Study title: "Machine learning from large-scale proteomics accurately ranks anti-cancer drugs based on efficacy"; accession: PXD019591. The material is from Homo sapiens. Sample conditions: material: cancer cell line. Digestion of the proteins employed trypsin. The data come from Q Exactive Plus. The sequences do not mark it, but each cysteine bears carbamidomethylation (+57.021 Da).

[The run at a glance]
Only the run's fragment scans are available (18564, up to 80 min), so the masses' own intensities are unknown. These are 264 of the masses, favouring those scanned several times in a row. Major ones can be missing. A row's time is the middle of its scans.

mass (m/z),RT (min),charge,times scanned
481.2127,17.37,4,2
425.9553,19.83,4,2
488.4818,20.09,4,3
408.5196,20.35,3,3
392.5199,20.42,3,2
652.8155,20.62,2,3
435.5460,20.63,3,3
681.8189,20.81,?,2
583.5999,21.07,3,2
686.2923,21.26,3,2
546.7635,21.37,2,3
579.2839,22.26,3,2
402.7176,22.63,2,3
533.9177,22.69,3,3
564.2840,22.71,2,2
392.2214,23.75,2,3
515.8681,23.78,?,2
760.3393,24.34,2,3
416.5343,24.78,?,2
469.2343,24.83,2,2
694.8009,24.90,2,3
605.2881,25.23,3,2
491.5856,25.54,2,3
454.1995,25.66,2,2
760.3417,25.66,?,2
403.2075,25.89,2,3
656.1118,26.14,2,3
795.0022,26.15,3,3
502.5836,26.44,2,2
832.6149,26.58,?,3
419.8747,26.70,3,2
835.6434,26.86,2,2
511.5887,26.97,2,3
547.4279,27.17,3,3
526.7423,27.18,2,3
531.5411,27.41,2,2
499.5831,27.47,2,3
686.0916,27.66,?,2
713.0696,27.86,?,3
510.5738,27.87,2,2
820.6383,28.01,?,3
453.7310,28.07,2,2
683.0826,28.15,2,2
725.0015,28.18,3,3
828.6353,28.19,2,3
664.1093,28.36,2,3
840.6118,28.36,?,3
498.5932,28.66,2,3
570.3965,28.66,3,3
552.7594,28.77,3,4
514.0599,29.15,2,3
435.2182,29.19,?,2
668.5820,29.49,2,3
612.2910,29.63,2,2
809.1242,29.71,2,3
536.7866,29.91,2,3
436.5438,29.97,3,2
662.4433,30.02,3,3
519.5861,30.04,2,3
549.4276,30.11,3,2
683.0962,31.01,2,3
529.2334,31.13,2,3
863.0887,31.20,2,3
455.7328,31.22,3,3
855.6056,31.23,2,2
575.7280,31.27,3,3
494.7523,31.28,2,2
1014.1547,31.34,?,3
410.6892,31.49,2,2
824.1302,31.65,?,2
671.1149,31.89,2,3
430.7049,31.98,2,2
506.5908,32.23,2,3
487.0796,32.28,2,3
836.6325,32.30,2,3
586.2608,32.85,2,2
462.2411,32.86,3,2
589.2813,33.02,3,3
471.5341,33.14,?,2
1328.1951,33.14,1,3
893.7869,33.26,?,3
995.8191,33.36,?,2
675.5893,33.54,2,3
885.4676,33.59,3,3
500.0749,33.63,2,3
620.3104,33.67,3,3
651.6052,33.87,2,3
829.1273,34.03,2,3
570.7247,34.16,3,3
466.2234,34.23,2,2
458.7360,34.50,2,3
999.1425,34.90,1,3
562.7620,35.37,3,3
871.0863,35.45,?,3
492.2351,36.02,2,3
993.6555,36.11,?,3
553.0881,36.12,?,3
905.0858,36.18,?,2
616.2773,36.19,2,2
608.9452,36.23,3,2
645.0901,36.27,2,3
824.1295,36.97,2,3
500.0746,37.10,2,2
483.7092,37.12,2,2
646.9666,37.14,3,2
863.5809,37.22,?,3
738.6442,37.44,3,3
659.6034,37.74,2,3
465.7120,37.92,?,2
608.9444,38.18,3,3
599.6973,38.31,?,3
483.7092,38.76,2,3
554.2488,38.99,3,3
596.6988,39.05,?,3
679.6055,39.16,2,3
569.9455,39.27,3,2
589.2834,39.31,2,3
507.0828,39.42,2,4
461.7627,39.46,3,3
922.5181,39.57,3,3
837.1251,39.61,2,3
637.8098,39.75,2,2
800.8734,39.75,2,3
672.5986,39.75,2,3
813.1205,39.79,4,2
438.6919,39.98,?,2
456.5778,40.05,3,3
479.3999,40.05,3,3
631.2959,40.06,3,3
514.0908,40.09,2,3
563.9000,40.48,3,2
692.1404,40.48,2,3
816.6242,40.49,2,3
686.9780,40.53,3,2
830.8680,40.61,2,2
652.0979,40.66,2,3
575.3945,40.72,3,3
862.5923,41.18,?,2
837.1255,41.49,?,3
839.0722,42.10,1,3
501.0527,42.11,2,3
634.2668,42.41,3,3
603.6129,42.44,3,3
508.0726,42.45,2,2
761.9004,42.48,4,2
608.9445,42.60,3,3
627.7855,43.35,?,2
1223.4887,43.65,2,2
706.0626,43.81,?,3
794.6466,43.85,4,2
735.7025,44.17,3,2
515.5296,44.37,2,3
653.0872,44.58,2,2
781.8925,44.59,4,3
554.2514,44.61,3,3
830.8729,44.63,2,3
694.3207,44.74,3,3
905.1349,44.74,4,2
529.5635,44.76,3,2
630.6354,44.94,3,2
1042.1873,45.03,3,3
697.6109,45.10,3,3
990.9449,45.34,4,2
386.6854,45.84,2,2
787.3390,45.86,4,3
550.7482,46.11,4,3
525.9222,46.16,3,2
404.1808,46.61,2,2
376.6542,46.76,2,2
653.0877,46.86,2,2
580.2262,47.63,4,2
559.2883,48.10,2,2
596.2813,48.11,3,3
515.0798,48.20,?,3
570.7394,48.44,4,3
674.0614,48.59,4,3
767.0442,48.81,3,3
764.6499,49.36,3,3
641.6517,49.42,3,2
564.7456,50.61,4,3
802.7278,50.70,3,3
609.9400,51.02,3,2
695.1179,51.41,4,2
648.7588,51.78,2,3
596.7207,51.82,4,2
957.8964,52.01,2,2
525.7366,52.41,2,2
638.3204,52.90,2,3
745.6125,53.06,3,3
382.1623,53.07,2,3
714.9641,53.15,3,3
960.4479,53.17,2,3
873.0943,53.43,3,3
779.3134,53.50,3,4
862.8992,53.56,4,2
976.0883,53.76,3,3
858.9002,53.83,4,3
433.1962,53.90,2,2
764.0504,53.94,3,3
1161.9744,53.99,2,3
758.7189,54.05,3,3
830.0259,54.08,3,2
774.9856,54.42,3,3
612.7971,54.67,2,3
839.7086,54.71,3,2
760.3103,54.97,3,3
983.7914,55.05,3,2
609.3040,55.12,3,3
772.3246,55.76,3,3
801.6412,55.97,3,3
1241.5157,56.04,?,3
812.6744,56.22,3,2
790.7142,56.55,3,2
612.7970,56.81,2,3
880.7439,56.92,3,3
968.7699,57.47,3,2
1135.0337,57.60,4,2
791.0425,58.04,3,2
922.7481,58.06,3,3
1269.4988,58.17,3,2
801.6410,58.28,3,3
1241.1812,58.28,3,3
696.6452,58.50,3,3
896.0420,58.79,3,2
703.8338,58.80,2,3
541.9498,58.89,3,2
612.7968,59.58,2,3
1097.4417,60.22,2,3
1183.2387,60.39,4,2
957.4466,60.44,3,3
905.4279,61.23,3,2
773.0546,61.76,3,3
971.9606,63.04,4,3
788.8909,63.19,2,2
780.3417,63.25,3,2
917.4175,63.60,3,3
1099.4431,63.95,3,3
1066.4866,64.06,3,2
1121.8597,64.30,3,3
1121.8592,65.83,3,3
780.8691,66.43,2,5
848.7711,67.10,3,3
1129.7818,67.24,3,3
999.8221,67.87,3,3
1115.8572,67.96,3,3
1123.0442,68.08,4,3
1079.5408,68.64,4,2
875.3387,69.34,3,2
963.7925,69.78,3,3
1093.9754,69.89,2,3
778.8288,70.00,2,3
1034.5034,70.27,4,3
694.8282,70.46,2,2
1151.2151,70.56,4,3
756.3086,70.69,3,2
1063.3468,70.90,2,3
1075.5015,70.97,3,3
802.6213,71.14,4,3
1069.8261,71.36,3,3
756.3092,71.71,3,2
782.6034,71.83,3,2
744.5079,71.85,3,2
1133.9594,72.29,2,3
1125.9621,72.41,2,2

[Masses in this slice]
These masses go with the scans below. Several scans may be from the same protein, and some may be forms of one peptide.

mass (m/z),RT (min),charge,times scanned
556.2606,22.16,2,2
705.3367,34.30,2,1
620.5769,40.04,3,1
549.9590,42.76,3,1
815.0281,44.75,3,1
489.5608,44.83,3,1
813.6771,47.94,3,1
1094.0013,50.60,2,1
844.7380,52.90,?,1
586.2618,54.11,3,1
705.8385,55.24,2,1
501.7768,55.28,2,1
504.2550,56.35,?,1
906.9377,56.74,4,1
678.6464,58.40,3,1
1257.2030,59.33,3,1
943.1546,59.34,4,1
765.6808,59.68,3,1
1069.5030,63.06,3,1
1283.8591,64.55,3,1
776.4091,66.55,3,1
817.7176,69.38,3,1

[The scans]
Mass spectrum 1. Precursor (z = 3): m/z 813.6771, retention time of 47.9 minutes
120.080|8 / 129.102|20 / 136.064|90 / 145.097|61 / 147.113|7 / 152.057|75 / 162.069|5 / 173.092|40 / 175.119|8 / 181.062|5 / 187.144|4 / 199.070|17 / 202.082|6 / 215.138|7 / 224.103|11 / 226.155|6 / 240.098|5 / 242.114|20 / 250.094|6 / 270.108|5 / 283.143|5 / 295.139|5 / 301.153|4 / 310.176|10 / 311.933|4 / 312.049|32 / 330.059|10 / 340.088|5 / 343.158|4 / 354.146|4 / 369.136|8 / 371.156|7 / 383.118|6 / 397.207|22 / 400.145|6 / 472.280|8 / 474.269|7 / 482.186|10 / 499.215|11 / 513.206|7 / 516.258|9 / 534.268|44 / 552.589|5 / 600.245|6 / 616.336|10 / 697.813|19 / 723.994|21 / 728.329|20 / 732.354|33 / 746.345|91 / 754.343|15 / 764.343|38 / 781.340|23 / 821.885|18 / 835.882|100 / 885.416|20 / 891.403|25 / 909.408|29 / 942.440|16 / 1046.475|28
Ions assigned:
147.113: y1 +K
310.176: y2 +Y
397.207: y3 +S
534.268: y4 +H
746.345: y6 +PD
909.408: y7 +Y
1046.475: y8 +H
697.813: y11++ +NSF
754.343: y12++ +L
835.882: y13++ +Y
885.416: y14++ +V
942.440: y15++ +N
173.092: b2 +TA
340.088: b3 +S(ph)
129.102: y1-H2O
516.258: y4-H2O
728.329: y6-H2O
891.403: y7-H2O
242.114: b3-H3PO4
371.156: b4-H3PO4
145.097: a2
202.082: int(SN)
301.153: int(SNV)
513.206: int(HYPD)
120.080: imm. F
Best match: TAS(ph)ESNVYLNSFHYPDHSYK, 85%; else TASES(ph)NVYLNSFHYPDHSYK, 10%
The doubt is over which residue is modified.

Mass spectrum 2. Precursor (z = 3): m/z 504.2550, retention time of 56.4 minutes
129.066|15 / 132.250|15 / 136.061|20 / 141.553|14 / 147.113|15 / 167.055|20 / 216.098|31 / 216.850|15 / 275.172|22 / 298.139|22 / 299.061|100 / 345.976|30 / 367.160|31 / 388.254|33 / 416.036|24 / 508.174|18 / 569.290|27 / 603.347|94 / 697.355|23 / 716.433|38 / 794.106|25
Ions assigned:
147.113: y1 +K
275.172: y2 +Q
388.254: y3 +L
603.347: y5 +SQ
716.433: y6 +L
298.139: b3-H3PO4
569.290: b6-H3PO4
697.355: b7-H3PO4
216.098: int(SQ)
Best match: IDS(ph)LSAQLSQLQK, 75%; else IDSLS(ph)AQLSQLQK, 25%
The doubt is over which residue is modified.

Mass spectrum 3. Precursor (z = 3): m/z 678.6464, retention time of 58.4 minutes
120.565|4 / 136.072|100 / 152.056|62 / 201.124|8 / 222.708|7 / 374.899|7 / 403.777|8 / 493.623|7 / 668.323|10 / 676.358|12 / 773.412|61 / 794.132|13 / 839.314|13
Ions assigned:
676.358: y6
773.412: y7 +P
201.124: b2 +LS
839.314: b7-H2O
Best match: LSCS(ph)ELSLYQPLQNSSK, 20%; else LSCSELS(ph)LYQPLQNSSK, 20%; else LSCSELSLY(ph)QPLQNSSK, 15%
The doubt is over which residue is modified.

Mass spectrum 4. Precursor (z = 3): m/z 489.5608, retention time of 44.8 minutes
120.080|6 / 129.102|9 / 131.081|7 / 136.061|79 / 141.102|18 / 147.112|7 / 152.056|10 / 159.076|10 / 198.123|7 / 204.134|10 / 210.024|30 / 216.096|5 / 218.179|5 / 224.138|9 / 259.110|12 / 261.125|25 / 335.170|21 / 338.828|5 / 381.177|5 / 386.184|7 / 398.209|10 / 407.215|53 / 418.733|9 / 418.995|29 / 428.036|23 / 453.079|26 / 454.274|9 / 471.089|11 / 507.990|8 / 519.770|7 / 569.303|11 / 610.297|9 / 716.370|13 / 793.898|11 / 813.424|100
Ions assigned:
147.112: y1 +K
204.134: y2 +G
454.274: y4 +HL
569.303: y5 +D
716.370: y6 +F
813.424: y7 +P
407.215: y7++
159.076: b2 +AS
129.102: y1-H2O
398.209: y7-H2O++
131.081: a2
610.297: int(PFDHL)
120.080: imm. F
Best match: ASQTS(ph)VPFDHLGK, 45%; else ASQT(ph)SVPFDHLGK, 40%; else AS(ph)QTSVPFDHLGK, 10%
The doubt is over which residue is modified.

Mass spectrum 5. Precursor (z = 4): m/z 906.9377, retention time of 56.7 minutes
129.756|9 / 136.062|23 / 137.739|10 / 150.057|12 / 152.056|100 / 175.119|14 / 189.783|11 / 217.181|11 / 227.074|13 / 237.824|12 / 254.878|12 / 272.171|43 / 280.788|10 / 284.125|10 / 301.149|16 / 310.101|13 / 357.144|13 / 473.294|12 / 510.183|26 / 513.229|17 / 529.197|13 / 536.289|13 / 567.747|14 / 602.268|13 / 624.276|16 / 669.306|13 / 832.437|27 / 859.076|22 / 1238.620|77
Ions assigned: no assignments
Best match: unidentified

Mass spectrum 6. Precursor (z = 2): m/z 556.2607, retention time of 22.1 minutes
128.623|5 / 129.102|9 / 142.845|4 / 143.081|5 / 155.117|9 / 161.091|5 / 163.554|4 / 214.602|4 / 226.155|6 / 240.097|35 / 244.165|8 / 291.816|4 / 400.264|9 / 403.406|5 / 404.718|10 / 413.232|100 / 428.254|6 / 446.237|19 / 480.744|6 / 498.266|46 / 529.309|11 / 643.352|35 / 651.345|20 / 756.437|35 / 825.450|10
Ions assigned:
244.165: y2 +PK
400.264: y3 +R
529.309: y4 +E
643.352: y5 +N
756.437: y6 +L
129.102: y1-H2O
226.155: y2-H2O
825.450: y7-H3PO4
413.232: y7-H3PO4++
161.091: a2
Best match: STS(ph)LNERPK, 90%; else S(ph)TSLNERPK, 5%
The doubt is over which residue is modified.

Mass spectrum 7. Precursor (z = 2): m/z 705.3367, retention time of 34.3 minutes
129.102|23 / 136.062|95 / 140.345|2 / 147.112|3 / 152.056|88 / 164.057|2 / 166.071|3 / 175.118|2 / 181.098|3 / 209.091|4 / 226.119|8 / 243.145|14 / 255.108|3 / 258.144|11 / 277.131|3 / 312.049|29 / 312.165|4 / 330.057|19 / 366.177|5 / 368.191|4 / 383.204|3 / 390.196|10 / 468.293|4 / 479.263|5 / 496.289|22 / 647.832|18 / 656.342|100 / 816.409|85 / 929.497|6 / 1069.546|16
Ions assigned:
147.112: y1 +K
390.196: y3 +NE
816.409: y7
929.497: y8 +I
243.145: b2 +KN
129.102: y1-H2O
258.144: y2-H2O
1069.546: y10-H3PO4
226.119: b2-NH3
312.165: b3-H3PO4
383.204: b4-H3PO4
496.289: b5-H3PO4
656.342: parent-H3PO4++
Best match: KNS(ph)AIPSELNEK, 99%

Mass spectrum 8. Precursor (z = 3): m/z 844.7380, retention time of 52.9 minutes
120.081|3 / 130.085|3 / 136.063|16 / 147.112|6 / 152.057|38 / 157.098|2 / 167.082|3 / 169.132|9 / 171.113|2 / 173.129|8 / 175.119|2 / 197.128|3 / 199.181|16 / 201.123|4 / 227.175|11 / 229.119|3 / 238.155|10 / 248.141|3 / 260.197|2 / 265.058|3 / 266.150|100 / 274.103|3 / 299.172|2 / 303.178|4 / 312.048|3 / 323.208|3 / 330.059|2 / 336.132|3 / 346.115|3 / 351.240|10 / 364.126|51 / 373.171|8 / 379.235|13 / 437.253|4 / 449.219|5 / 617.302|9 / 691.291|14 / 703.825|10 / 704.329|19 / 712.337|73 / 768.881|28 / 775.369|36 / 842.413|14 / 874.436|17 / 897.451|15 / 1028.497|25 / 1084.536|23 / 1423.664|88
Ions assigned:
175.119: y1 +R
303.178: y3 +AG
617.302: y7
704.329: y8 +S
775.369: y9 +A
874.436: y10 +V
1423.664: y15
712.337: y15++
768.881: y16++ +L
842.413: y17++ +F
1028.497: y21++
265.058: b2 +S(ph)P
364.126: b3 +V
703.825: y15-NH3++
167.082: b2-H3PO4
266.150: b3-H3PO4
346.115: b3-H2O
379.235: b4-H3PO4
336.132: a3
169.132: int(PV-CO)
171.113: int(IG)
197.128: int(PV)
201.123: int(EV-CO)
229.119: int(EV)
274.103: int(GSE)
373.171: int(GSEV)
120.081: imm. F
Best match: S(ph)PVIGSEVFLPNSNHVASGAGEAGR, 99%

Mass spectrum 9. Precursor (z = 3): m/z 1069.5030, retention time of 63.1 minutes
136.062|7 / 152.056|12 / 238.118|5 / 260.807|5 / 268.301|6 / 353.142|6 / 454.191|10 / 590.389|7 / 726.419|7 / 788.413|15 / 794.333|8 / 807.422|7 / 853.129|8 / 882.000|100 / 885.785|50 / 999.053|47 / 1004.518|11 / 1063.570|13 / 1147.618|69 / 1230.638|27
Ions assigned:
882.000: y17++
999.053: y19++ +AY
1063.570: y20++ +E
1147.618: y22++ +PA
454.191: b5-H3PO4
Best match: T(ph)PDSAPPS(ph)PAEAYPITPASVSARPPVAFPR, 45%; else TPDS(ph)APPS(ph)PAEAYPITPASVSARPPVAFPR, 15%
The doubt is over which residue is modified.

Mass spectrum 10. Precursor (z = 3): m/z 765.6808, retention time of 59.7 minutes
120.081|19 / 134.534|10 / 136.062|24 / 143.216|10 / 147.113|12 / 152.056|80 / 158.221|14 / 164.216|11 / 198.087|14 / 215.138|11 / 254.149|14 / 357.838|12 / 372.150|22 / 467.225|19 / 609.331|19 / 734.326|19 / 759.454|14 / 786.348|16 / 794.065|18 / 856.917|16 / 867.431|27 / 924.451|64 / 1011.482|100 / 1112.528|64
Ions assigned:
609.331: y5
867.431: y8 +GSN
924.451: y9 +G
1011.482: y10 +S
1112.528: y11 +T
856.917: y17++
372.150: b4-H3PO4
215.138: int(LT)
120.081: imm. F
Best match: S(ph)SSQIPEGFGLTSGGSNYSLAR, 30%; else SSS(ph)QIPEGFGLTSGGSNYSLAR, 30%; else SS(ph)SQIPEGFGLTSGGSNYSLAR, 30%
The doubt is over which residue is modified.

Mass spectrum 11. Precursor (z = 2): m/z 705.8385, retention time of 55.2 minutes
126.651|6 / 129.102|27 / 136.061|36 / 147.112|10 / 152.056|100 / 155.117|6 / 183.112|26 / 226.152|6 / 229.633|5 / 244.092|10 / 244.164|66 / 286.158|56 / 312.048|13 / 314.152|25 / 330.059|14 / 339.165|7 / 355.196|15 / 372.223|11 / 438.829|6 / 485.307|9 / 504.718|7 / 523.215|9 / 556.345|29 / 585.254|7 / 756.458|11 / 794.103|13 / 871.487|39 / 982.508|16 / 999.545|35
Ions assigned:
147.112: y1 +K
244.164: y2 +P
372.223: y3 +Q
485.307: y4 +L
556.345: y5 +A
756.458: y7 +SL
871.487: y8 +D
999.545: y9 +Q
129.102: y1-H2O
226.152: y2-H2O
355.196: y3-NH3
314.152: b3-H3PO4
244.092: int(QD)
Best match: MS(ph)IQDSLALQPK, 99%

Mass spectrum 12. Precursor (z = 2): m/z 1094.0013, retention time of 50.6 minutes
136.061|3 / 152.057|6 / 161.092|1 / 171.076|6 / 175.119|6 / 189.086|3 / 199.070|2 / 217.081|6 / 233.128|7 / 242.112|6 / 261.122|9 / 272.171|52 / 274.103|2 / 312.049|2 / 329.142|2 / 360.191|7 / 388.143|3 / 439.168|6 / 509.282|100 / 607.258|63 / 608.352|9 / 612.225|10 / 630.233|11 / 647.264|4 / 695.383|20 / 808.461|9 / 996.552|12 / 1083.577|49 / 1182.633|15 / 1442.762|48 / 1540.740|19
Ions assigned:
175.119: y1 +R
272.171: y2 +P
439.168: y3 +S(ph)
607.258: y5 +PA
1540.740: y14
189.086: b2 +TS
647.264: b7
509.282: y5-H3PO4
608.352: y6-H3PO4
695.383: y7-H3PO4
808.461: y8-H3PO4
996.552: y10-H3PO4
1083.577: y11-H3PO4
1442.762: y14-H3PO4
171.076: b2-H2O
242.112: b3-H2O
329.142: b4-H2O
630.233: b7-NH3
161.092: a2
199.070: int(SE-H2O)
217.081: int(SE)
233.128: int(PY-CO)
261.122: int(PY)
274.103: int(SEG)
360.191: int(PYV)
388.143: int(SEGN)
Best match: TSASEGNPYVSSTLSVPAS(ph)PR, 99%

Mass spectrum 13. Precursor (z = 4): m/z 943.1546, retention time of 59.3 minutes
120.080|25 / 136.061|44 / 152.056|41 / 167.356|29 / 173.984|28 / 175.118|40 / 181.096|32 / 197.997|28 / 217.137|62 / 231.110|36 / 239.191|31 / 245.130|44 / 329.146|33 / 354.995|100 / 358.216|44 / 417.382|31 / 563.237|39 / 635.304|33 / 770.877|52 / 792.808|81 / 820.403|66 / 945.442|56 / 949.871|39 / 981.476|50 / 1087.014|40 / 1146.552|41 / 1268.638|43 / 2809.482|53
Ions assigned:
175.118: y1 +R
563.237: y5
1268.638: y12
770.877: y15++ +GTN
820.403: y16++ +V
945.442: y18++ +SY
245.130: b2 +ML
358.216: b3 +L
217.137: a2
120.080: imm. F
Best match: MLLASTS(ph)SCASDDFDQASYVGTNPSHSLLAGESDR, 15%; else MLLASTSS(ph)CASDDFDQASYVGTNPSHSLLAGESDR, 15%; else MLLASTSSCAS(ph)DDFDQASYVGTNPSHSLLAGESDR, 15%; else MLLAS(ph)TSSCASDDFDQASYVGTNPSHSLLAGESDR, 10%
The doubt is over which residue is modified.

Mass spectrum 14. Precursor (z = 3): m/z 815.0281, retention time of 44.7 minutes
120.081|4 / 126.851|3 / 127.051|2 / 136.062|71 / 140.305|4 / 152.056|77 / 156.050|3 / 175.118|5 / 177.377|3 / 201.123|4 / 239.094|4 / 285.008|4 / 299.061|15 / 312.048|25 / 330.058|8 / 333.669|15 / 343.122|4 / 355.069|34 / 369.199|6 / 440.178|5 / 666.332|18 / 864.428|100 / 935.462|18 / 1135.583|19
Ions assigned:
175.118: y1 +R
369.199: y3 +HG
666.332: y6 +PAE
333.669: y6++
864.428: y8 +PT
935.462: y9 +A
1135.583: y11 +SL
343.122: b4-H3PO4
440.178: b5-H3PO4
201.123: int(LS)
Best match: SADS(ph)PPGCSGQALSLAPTPAEHGR, 75%; else S(ph)ADSPPGCSGQALSLAPTPAEHGR, 10%
The doubt is over which residue is modified.

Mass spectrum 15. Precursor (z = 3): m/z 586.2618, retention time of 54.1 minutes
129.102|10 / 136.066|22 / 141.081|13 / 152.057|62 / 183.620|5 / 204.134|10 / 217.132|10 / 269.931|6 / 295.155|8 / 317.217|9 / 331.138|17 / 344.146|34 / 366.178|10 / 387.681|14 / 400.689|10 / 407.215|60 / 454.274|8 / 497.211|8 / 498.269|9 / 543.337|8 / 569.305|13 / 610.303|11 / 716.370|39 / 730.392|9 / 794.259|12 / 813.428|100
Ions assigned:
204.134: y2 +GK
317.217: y3 +L
454.274: y4 +H
569.305: y5 +D
716.370: y6 +F
813.428: y7 +P
407.215: y7++
129.102: y1-H2O
366.178: int(DHL)
497.211: int(PFDH)
Best match: IPAS(ph)QTS(ph)VPFDHLGK, 40%; else IPAS(ph)QT(ph)SVPFDHLGK, 30%; else IPASQT(ph)S(ph)VPFDHLGK, 20%
The doubt is over which residue is modified.

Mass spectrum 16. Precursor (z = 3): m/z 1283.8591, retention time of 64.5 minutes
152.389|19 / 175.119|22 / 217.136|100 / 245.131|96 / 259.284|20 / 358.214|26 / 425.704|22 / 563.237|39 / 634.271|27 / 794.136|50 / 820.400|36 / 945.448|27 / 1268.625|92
Ions assigned:
175.119: y1 +R
563.237: y5
634.271: y6 +A
1268.625: y12
820.400: y16++
945.448: y18++ +SY
245.131: b2 +ML
358.214: b3 +L
217.136: a2
Best match: MLLASTS(ph)SCAS(ph)DDFDQASYVGTNPSHSLLAGESDR, 5%; else MLLASTSS(ph)CAS(ph)DDFDQASYVGTNPSHSLLAGESDR, 5%; else MLLASTS(ph)S(ph)CASDDFDQASYVGTNPSHSLLAGESDR, 5%; else MLLAS(ph)TSSCAS(ph)DDFDQASYVGTNPSHSLLAGESDR, 5%
The doubt is over which residue is modified.

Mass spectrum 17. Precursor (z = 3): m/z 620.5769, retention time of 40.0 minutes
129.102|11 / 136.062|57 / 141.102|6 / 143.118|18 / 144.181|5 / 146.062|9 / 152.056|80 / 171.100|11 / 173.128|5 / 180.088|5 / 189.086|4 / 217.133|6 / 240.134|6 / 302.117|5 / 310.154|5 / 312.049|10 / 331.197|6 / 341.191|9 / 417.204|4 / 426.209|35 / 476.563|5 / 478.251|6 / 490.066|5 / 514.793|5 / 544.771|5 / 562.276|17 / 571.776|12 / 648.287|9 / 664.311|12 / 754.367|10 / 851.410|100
Ions assigned:
341.191: y3 +HGK
171.100: y3++
478.251: y4 +H
754.367: y6 +FE
851.410: y7 +P
426.209: y7++
129.102: y1-H2O
417.204: y7-H2O++
302.117: b3-H3PO4
648.287: int(PFEHH)
Best match: MS(ph)TS(ph)QNSIPFEHHGK, 25%; else MS(ph)TSQNS(ph)IPFEHHGK, 20%; else MST(ph)S(ph)QNSIPFEHHGK, 10%; else MSTS(ph)QNS(ph)IPFEHHGK, 10%
The doubt is over which residue is modified.

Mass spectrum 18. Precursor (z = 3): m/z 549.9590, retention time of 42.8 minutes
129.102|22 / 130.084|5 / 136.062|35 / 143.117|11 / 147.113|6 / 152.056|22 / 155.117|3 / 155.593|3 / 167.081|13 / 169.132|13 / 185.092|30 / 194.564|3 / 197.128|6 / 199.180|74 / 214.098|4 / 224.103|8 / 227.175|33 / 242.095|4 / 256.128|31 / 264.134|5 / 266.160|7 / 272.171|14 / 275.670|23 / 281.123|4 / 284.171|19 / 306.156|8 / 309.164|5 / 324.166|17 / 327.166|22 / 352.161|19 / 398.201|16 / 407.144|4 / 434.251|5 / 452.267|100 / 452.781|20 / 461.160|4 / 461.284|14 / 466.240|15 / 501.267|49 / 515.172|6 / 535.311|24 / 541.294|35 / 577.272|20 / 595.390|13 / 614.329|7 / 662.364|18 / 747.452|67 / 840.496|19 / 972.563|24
Ions assigned:
147.113: y1 +K
284.171: y2 +H
747.452: y7
972.563: y9 +PQ
535.311: y10++ +P
227.175: b2 +LL
129.102: y1-H2O
130.084: y1-NH3
266.160: y2-H2O
434.251: y4-H2O
662.364: y14-H3PO4++
199.180: a2
306.156: int(PAH)
Best match: LLAGGS(ph)PPQPVVPAHK, 90%

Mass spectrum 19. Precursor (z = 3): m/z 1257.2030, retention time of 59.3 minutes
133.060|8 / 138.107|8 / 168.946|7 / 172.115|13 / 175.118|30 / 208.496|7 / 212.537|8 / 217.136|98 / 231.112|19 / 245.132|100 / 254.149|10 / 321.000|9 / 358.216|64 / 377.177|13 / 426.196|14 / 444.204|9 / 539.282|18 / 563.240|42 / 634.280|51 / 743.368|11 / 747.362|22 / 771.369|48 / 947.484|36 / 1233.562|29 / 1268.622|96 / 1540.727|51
Ions assigned:
175.118: y1 +R
377.177: y3 +SD
563.240: y5 +GE
634.280: y6 +A
747.362: y7 +L
947.484: y9 +SL
1268.622: y12 +PSH
1540.727: y15 +GTN
1233.562: y23++
245.132: b2 +ML
358.216: b3 +L
217.136: a2
Best match: MLLASTS(ph)SCASDDFDQASYVGTNPSHSLLAGESDR, 20%; else MLLASTSS(ph)CASDDFDQASYVGTNPSHSLLAGESDR, 20%; else MLLAS(ph)TSSCASDDFDQASYVGTNPSHSLLAGESDR, 15%; else MLLAST(ph)SSCASDDFDQASYVGTNPSHSLLAGESDR, 15%
The doubt is over which residue is modified.

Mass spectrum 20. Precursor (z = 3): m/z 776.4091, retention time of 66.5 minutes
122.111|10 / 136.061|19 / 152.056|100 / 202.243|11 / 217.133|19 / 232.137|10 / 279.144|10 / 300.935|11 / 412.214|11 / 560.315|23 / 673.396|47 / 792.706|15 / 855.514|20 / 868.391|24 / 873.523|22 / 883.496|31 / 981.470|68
Ions assigned:
232.137: y2 +GR
560.315: y5 +TQV
673.396: y6 +L
873.523: y8 +SI
868.391: b8
981.470: b9 +L
855.514: y8-H2O
883.496: b9-H3PO4
Best match: RSS(ph)LTTAALPFTQSILTQVGR, 30%; else RS(ph)SLTTAALPFTQSILTQVGR, 25%; else RSSLT(ph)TAALPFTQSILTQVGR, 20%; else RSSLTT(ph)AALPFTQSILTQVGR, 15%
The doubt is over which residue is modified.

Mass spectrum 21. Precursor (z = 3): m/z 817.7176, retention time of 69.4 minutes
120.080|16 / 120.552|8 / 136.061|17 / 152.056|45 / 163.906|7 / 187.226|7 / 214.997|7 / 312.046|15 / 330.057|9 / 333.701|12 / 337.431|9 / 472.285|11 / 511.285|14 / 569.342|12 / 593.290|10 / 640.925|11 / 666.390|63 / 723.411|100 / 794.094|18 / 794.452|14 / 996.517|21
Ions assigned:
472.285: y4
569.342: y5 +P
666.390: y6 +P
333.701: y6++
723.411: y7 +G
794.452: y8 +A
996.517: y10 +SD
511.285: b6-H3PO4
Best match: ASGS(ph)LLAMWNGSSLSDAGPPPISR, 35%; else AS(ph)GSLLAMWNGSSLSDAGPPPISR, 30%; else ASGSLLAMWNGSS(ph)LSDAGPPPISR, 10%; else ASGSLLAMWNGS(ph)SLSDAGPPPISR, 5%
The doubt is over which residue is modified.

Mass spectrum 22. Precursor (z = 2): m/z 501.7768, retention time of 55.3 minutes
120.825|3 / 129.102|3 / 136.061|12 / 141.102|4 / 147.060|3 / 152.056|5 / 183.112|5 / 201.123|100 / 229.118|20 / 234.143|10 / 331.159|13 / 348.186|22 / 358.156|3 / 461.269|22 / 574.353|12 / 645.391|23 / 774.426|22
Ions assigned:
234.143: y2 +SK
348.186: y3 +N
461.269: y4 +L
574.353: y5 +L
645.391: y6 +A
774.426: y7 +E
229.118: b2 +DL
358.156: b3 +E
129.102: y1-H2O
331.159: y3-NH3
201.123: a2
Best match: DLEALLNSK, 99%

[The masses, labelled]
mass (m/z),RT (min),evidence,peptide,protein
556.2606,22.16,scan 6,STS(ph)LNERPK (site uncertain),TSC2
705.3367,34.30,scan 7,KNS(ph)AIPSELNEK,OPTN
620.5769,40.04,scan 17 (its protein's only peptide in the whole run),MS(ph)TS(ph)QNSIPFEHHGK (only a guess),"CSNK1D, if the peptide is right (rests on one peptide)"
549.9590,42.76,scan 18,LLAGGS(ph)PPQPVVPAHK,NUP35
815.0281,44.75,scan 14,SADS(ph)PPGCSGQALSLAPTPAEHGR (site uncertain),SOBP
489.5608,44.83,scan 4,ASQTS(ph)VPFDHLGK (site uncertain),CSNK1E
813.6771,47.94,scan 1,TAS(ph)ESNVYLNSFHYPDHSYK (site uncertain),PHLDB2
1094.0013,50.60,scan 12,TSASEGNPYVSSTLSVPAS(ph)PR,PHLDB2
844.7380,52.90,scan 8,S(ph)PVIGSEVFLPNSNHVASGAGEAGR,a variant or close relative of PML
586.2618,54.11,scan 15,IPAS(ph)QTS(ph)VPFDHLGK (site uncertain),CSNK1E
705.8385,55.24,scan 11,MS(ph)IQDSLALQPK,PHLDB2
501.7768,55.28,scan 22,DLEALLNSK,LMNA
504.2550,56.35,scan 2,IDS(ph)LSAQLSQLQK (site uncertain),LMNA
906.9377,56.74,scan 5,not assigned,-
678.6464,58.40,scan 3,LSCS(ph)ELSLYQPLQNSSK (only a guess),"PTPN13, if the peptide is right"
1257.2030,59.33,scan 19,MLLASTS(ph)SCASDDFDQASYVGTNPSHSLLAGESDR (only a guess),"PHLDB2, if the peptide is right"
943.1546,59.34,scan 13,MLLASTS(ph)SCASDDFDQASYVGTNPSHSLLAGESDR (only a guess),"PHLDB2, if the peptide is right"
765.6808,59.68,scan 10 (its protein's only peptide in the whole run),S(ph)SSQIPEGFGLTSGGSNYSLAR (site uncertain),WDR7 (rests on one peptide)
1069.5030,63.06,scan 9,T(ph)PDSAPPS(ph)PAEAYPITPASVSARPPVAFPR (only a guess),"ARHGEF5, if the peptide is right"
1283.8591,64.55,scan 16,MLLASTS(ph)SCAS(ph)DDFDQASYVGTNPSHSLLAGESDR (only a guess),"PHLDB2, if the peptide is right"
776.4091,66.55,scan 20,RSS(ph)LTTAALPFTQSILTQVGR (site uncertain),TBC1D25
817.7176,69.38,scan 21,ASGS(ph)LLAMWNGSSLSDAGPPPISR (site uncertain),PHLDB2

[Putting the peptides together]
- Scans 1, 11, 12 and 21: 4 peptides of Pleckstrin homology-like domain family B member 2 (PHLDB2, Q86SQ0). These scans cover residues 172-195, 211-222, 316-336 and 978-997 of its 1253 residues. Scans 13, 16 and 19 may belong here too.
- Scans 2 and 22: 2 peptides of Prelamin-A/C (LMNA, P02545). These scans cover residues 136-144 and 299-311 of its 664 residues.
- Scans 4 and 15: 2 peptides of Casein kinase I isoform epsilon (CSNK1E, P49674). These scans cover residues 402-416 of its 416 residues.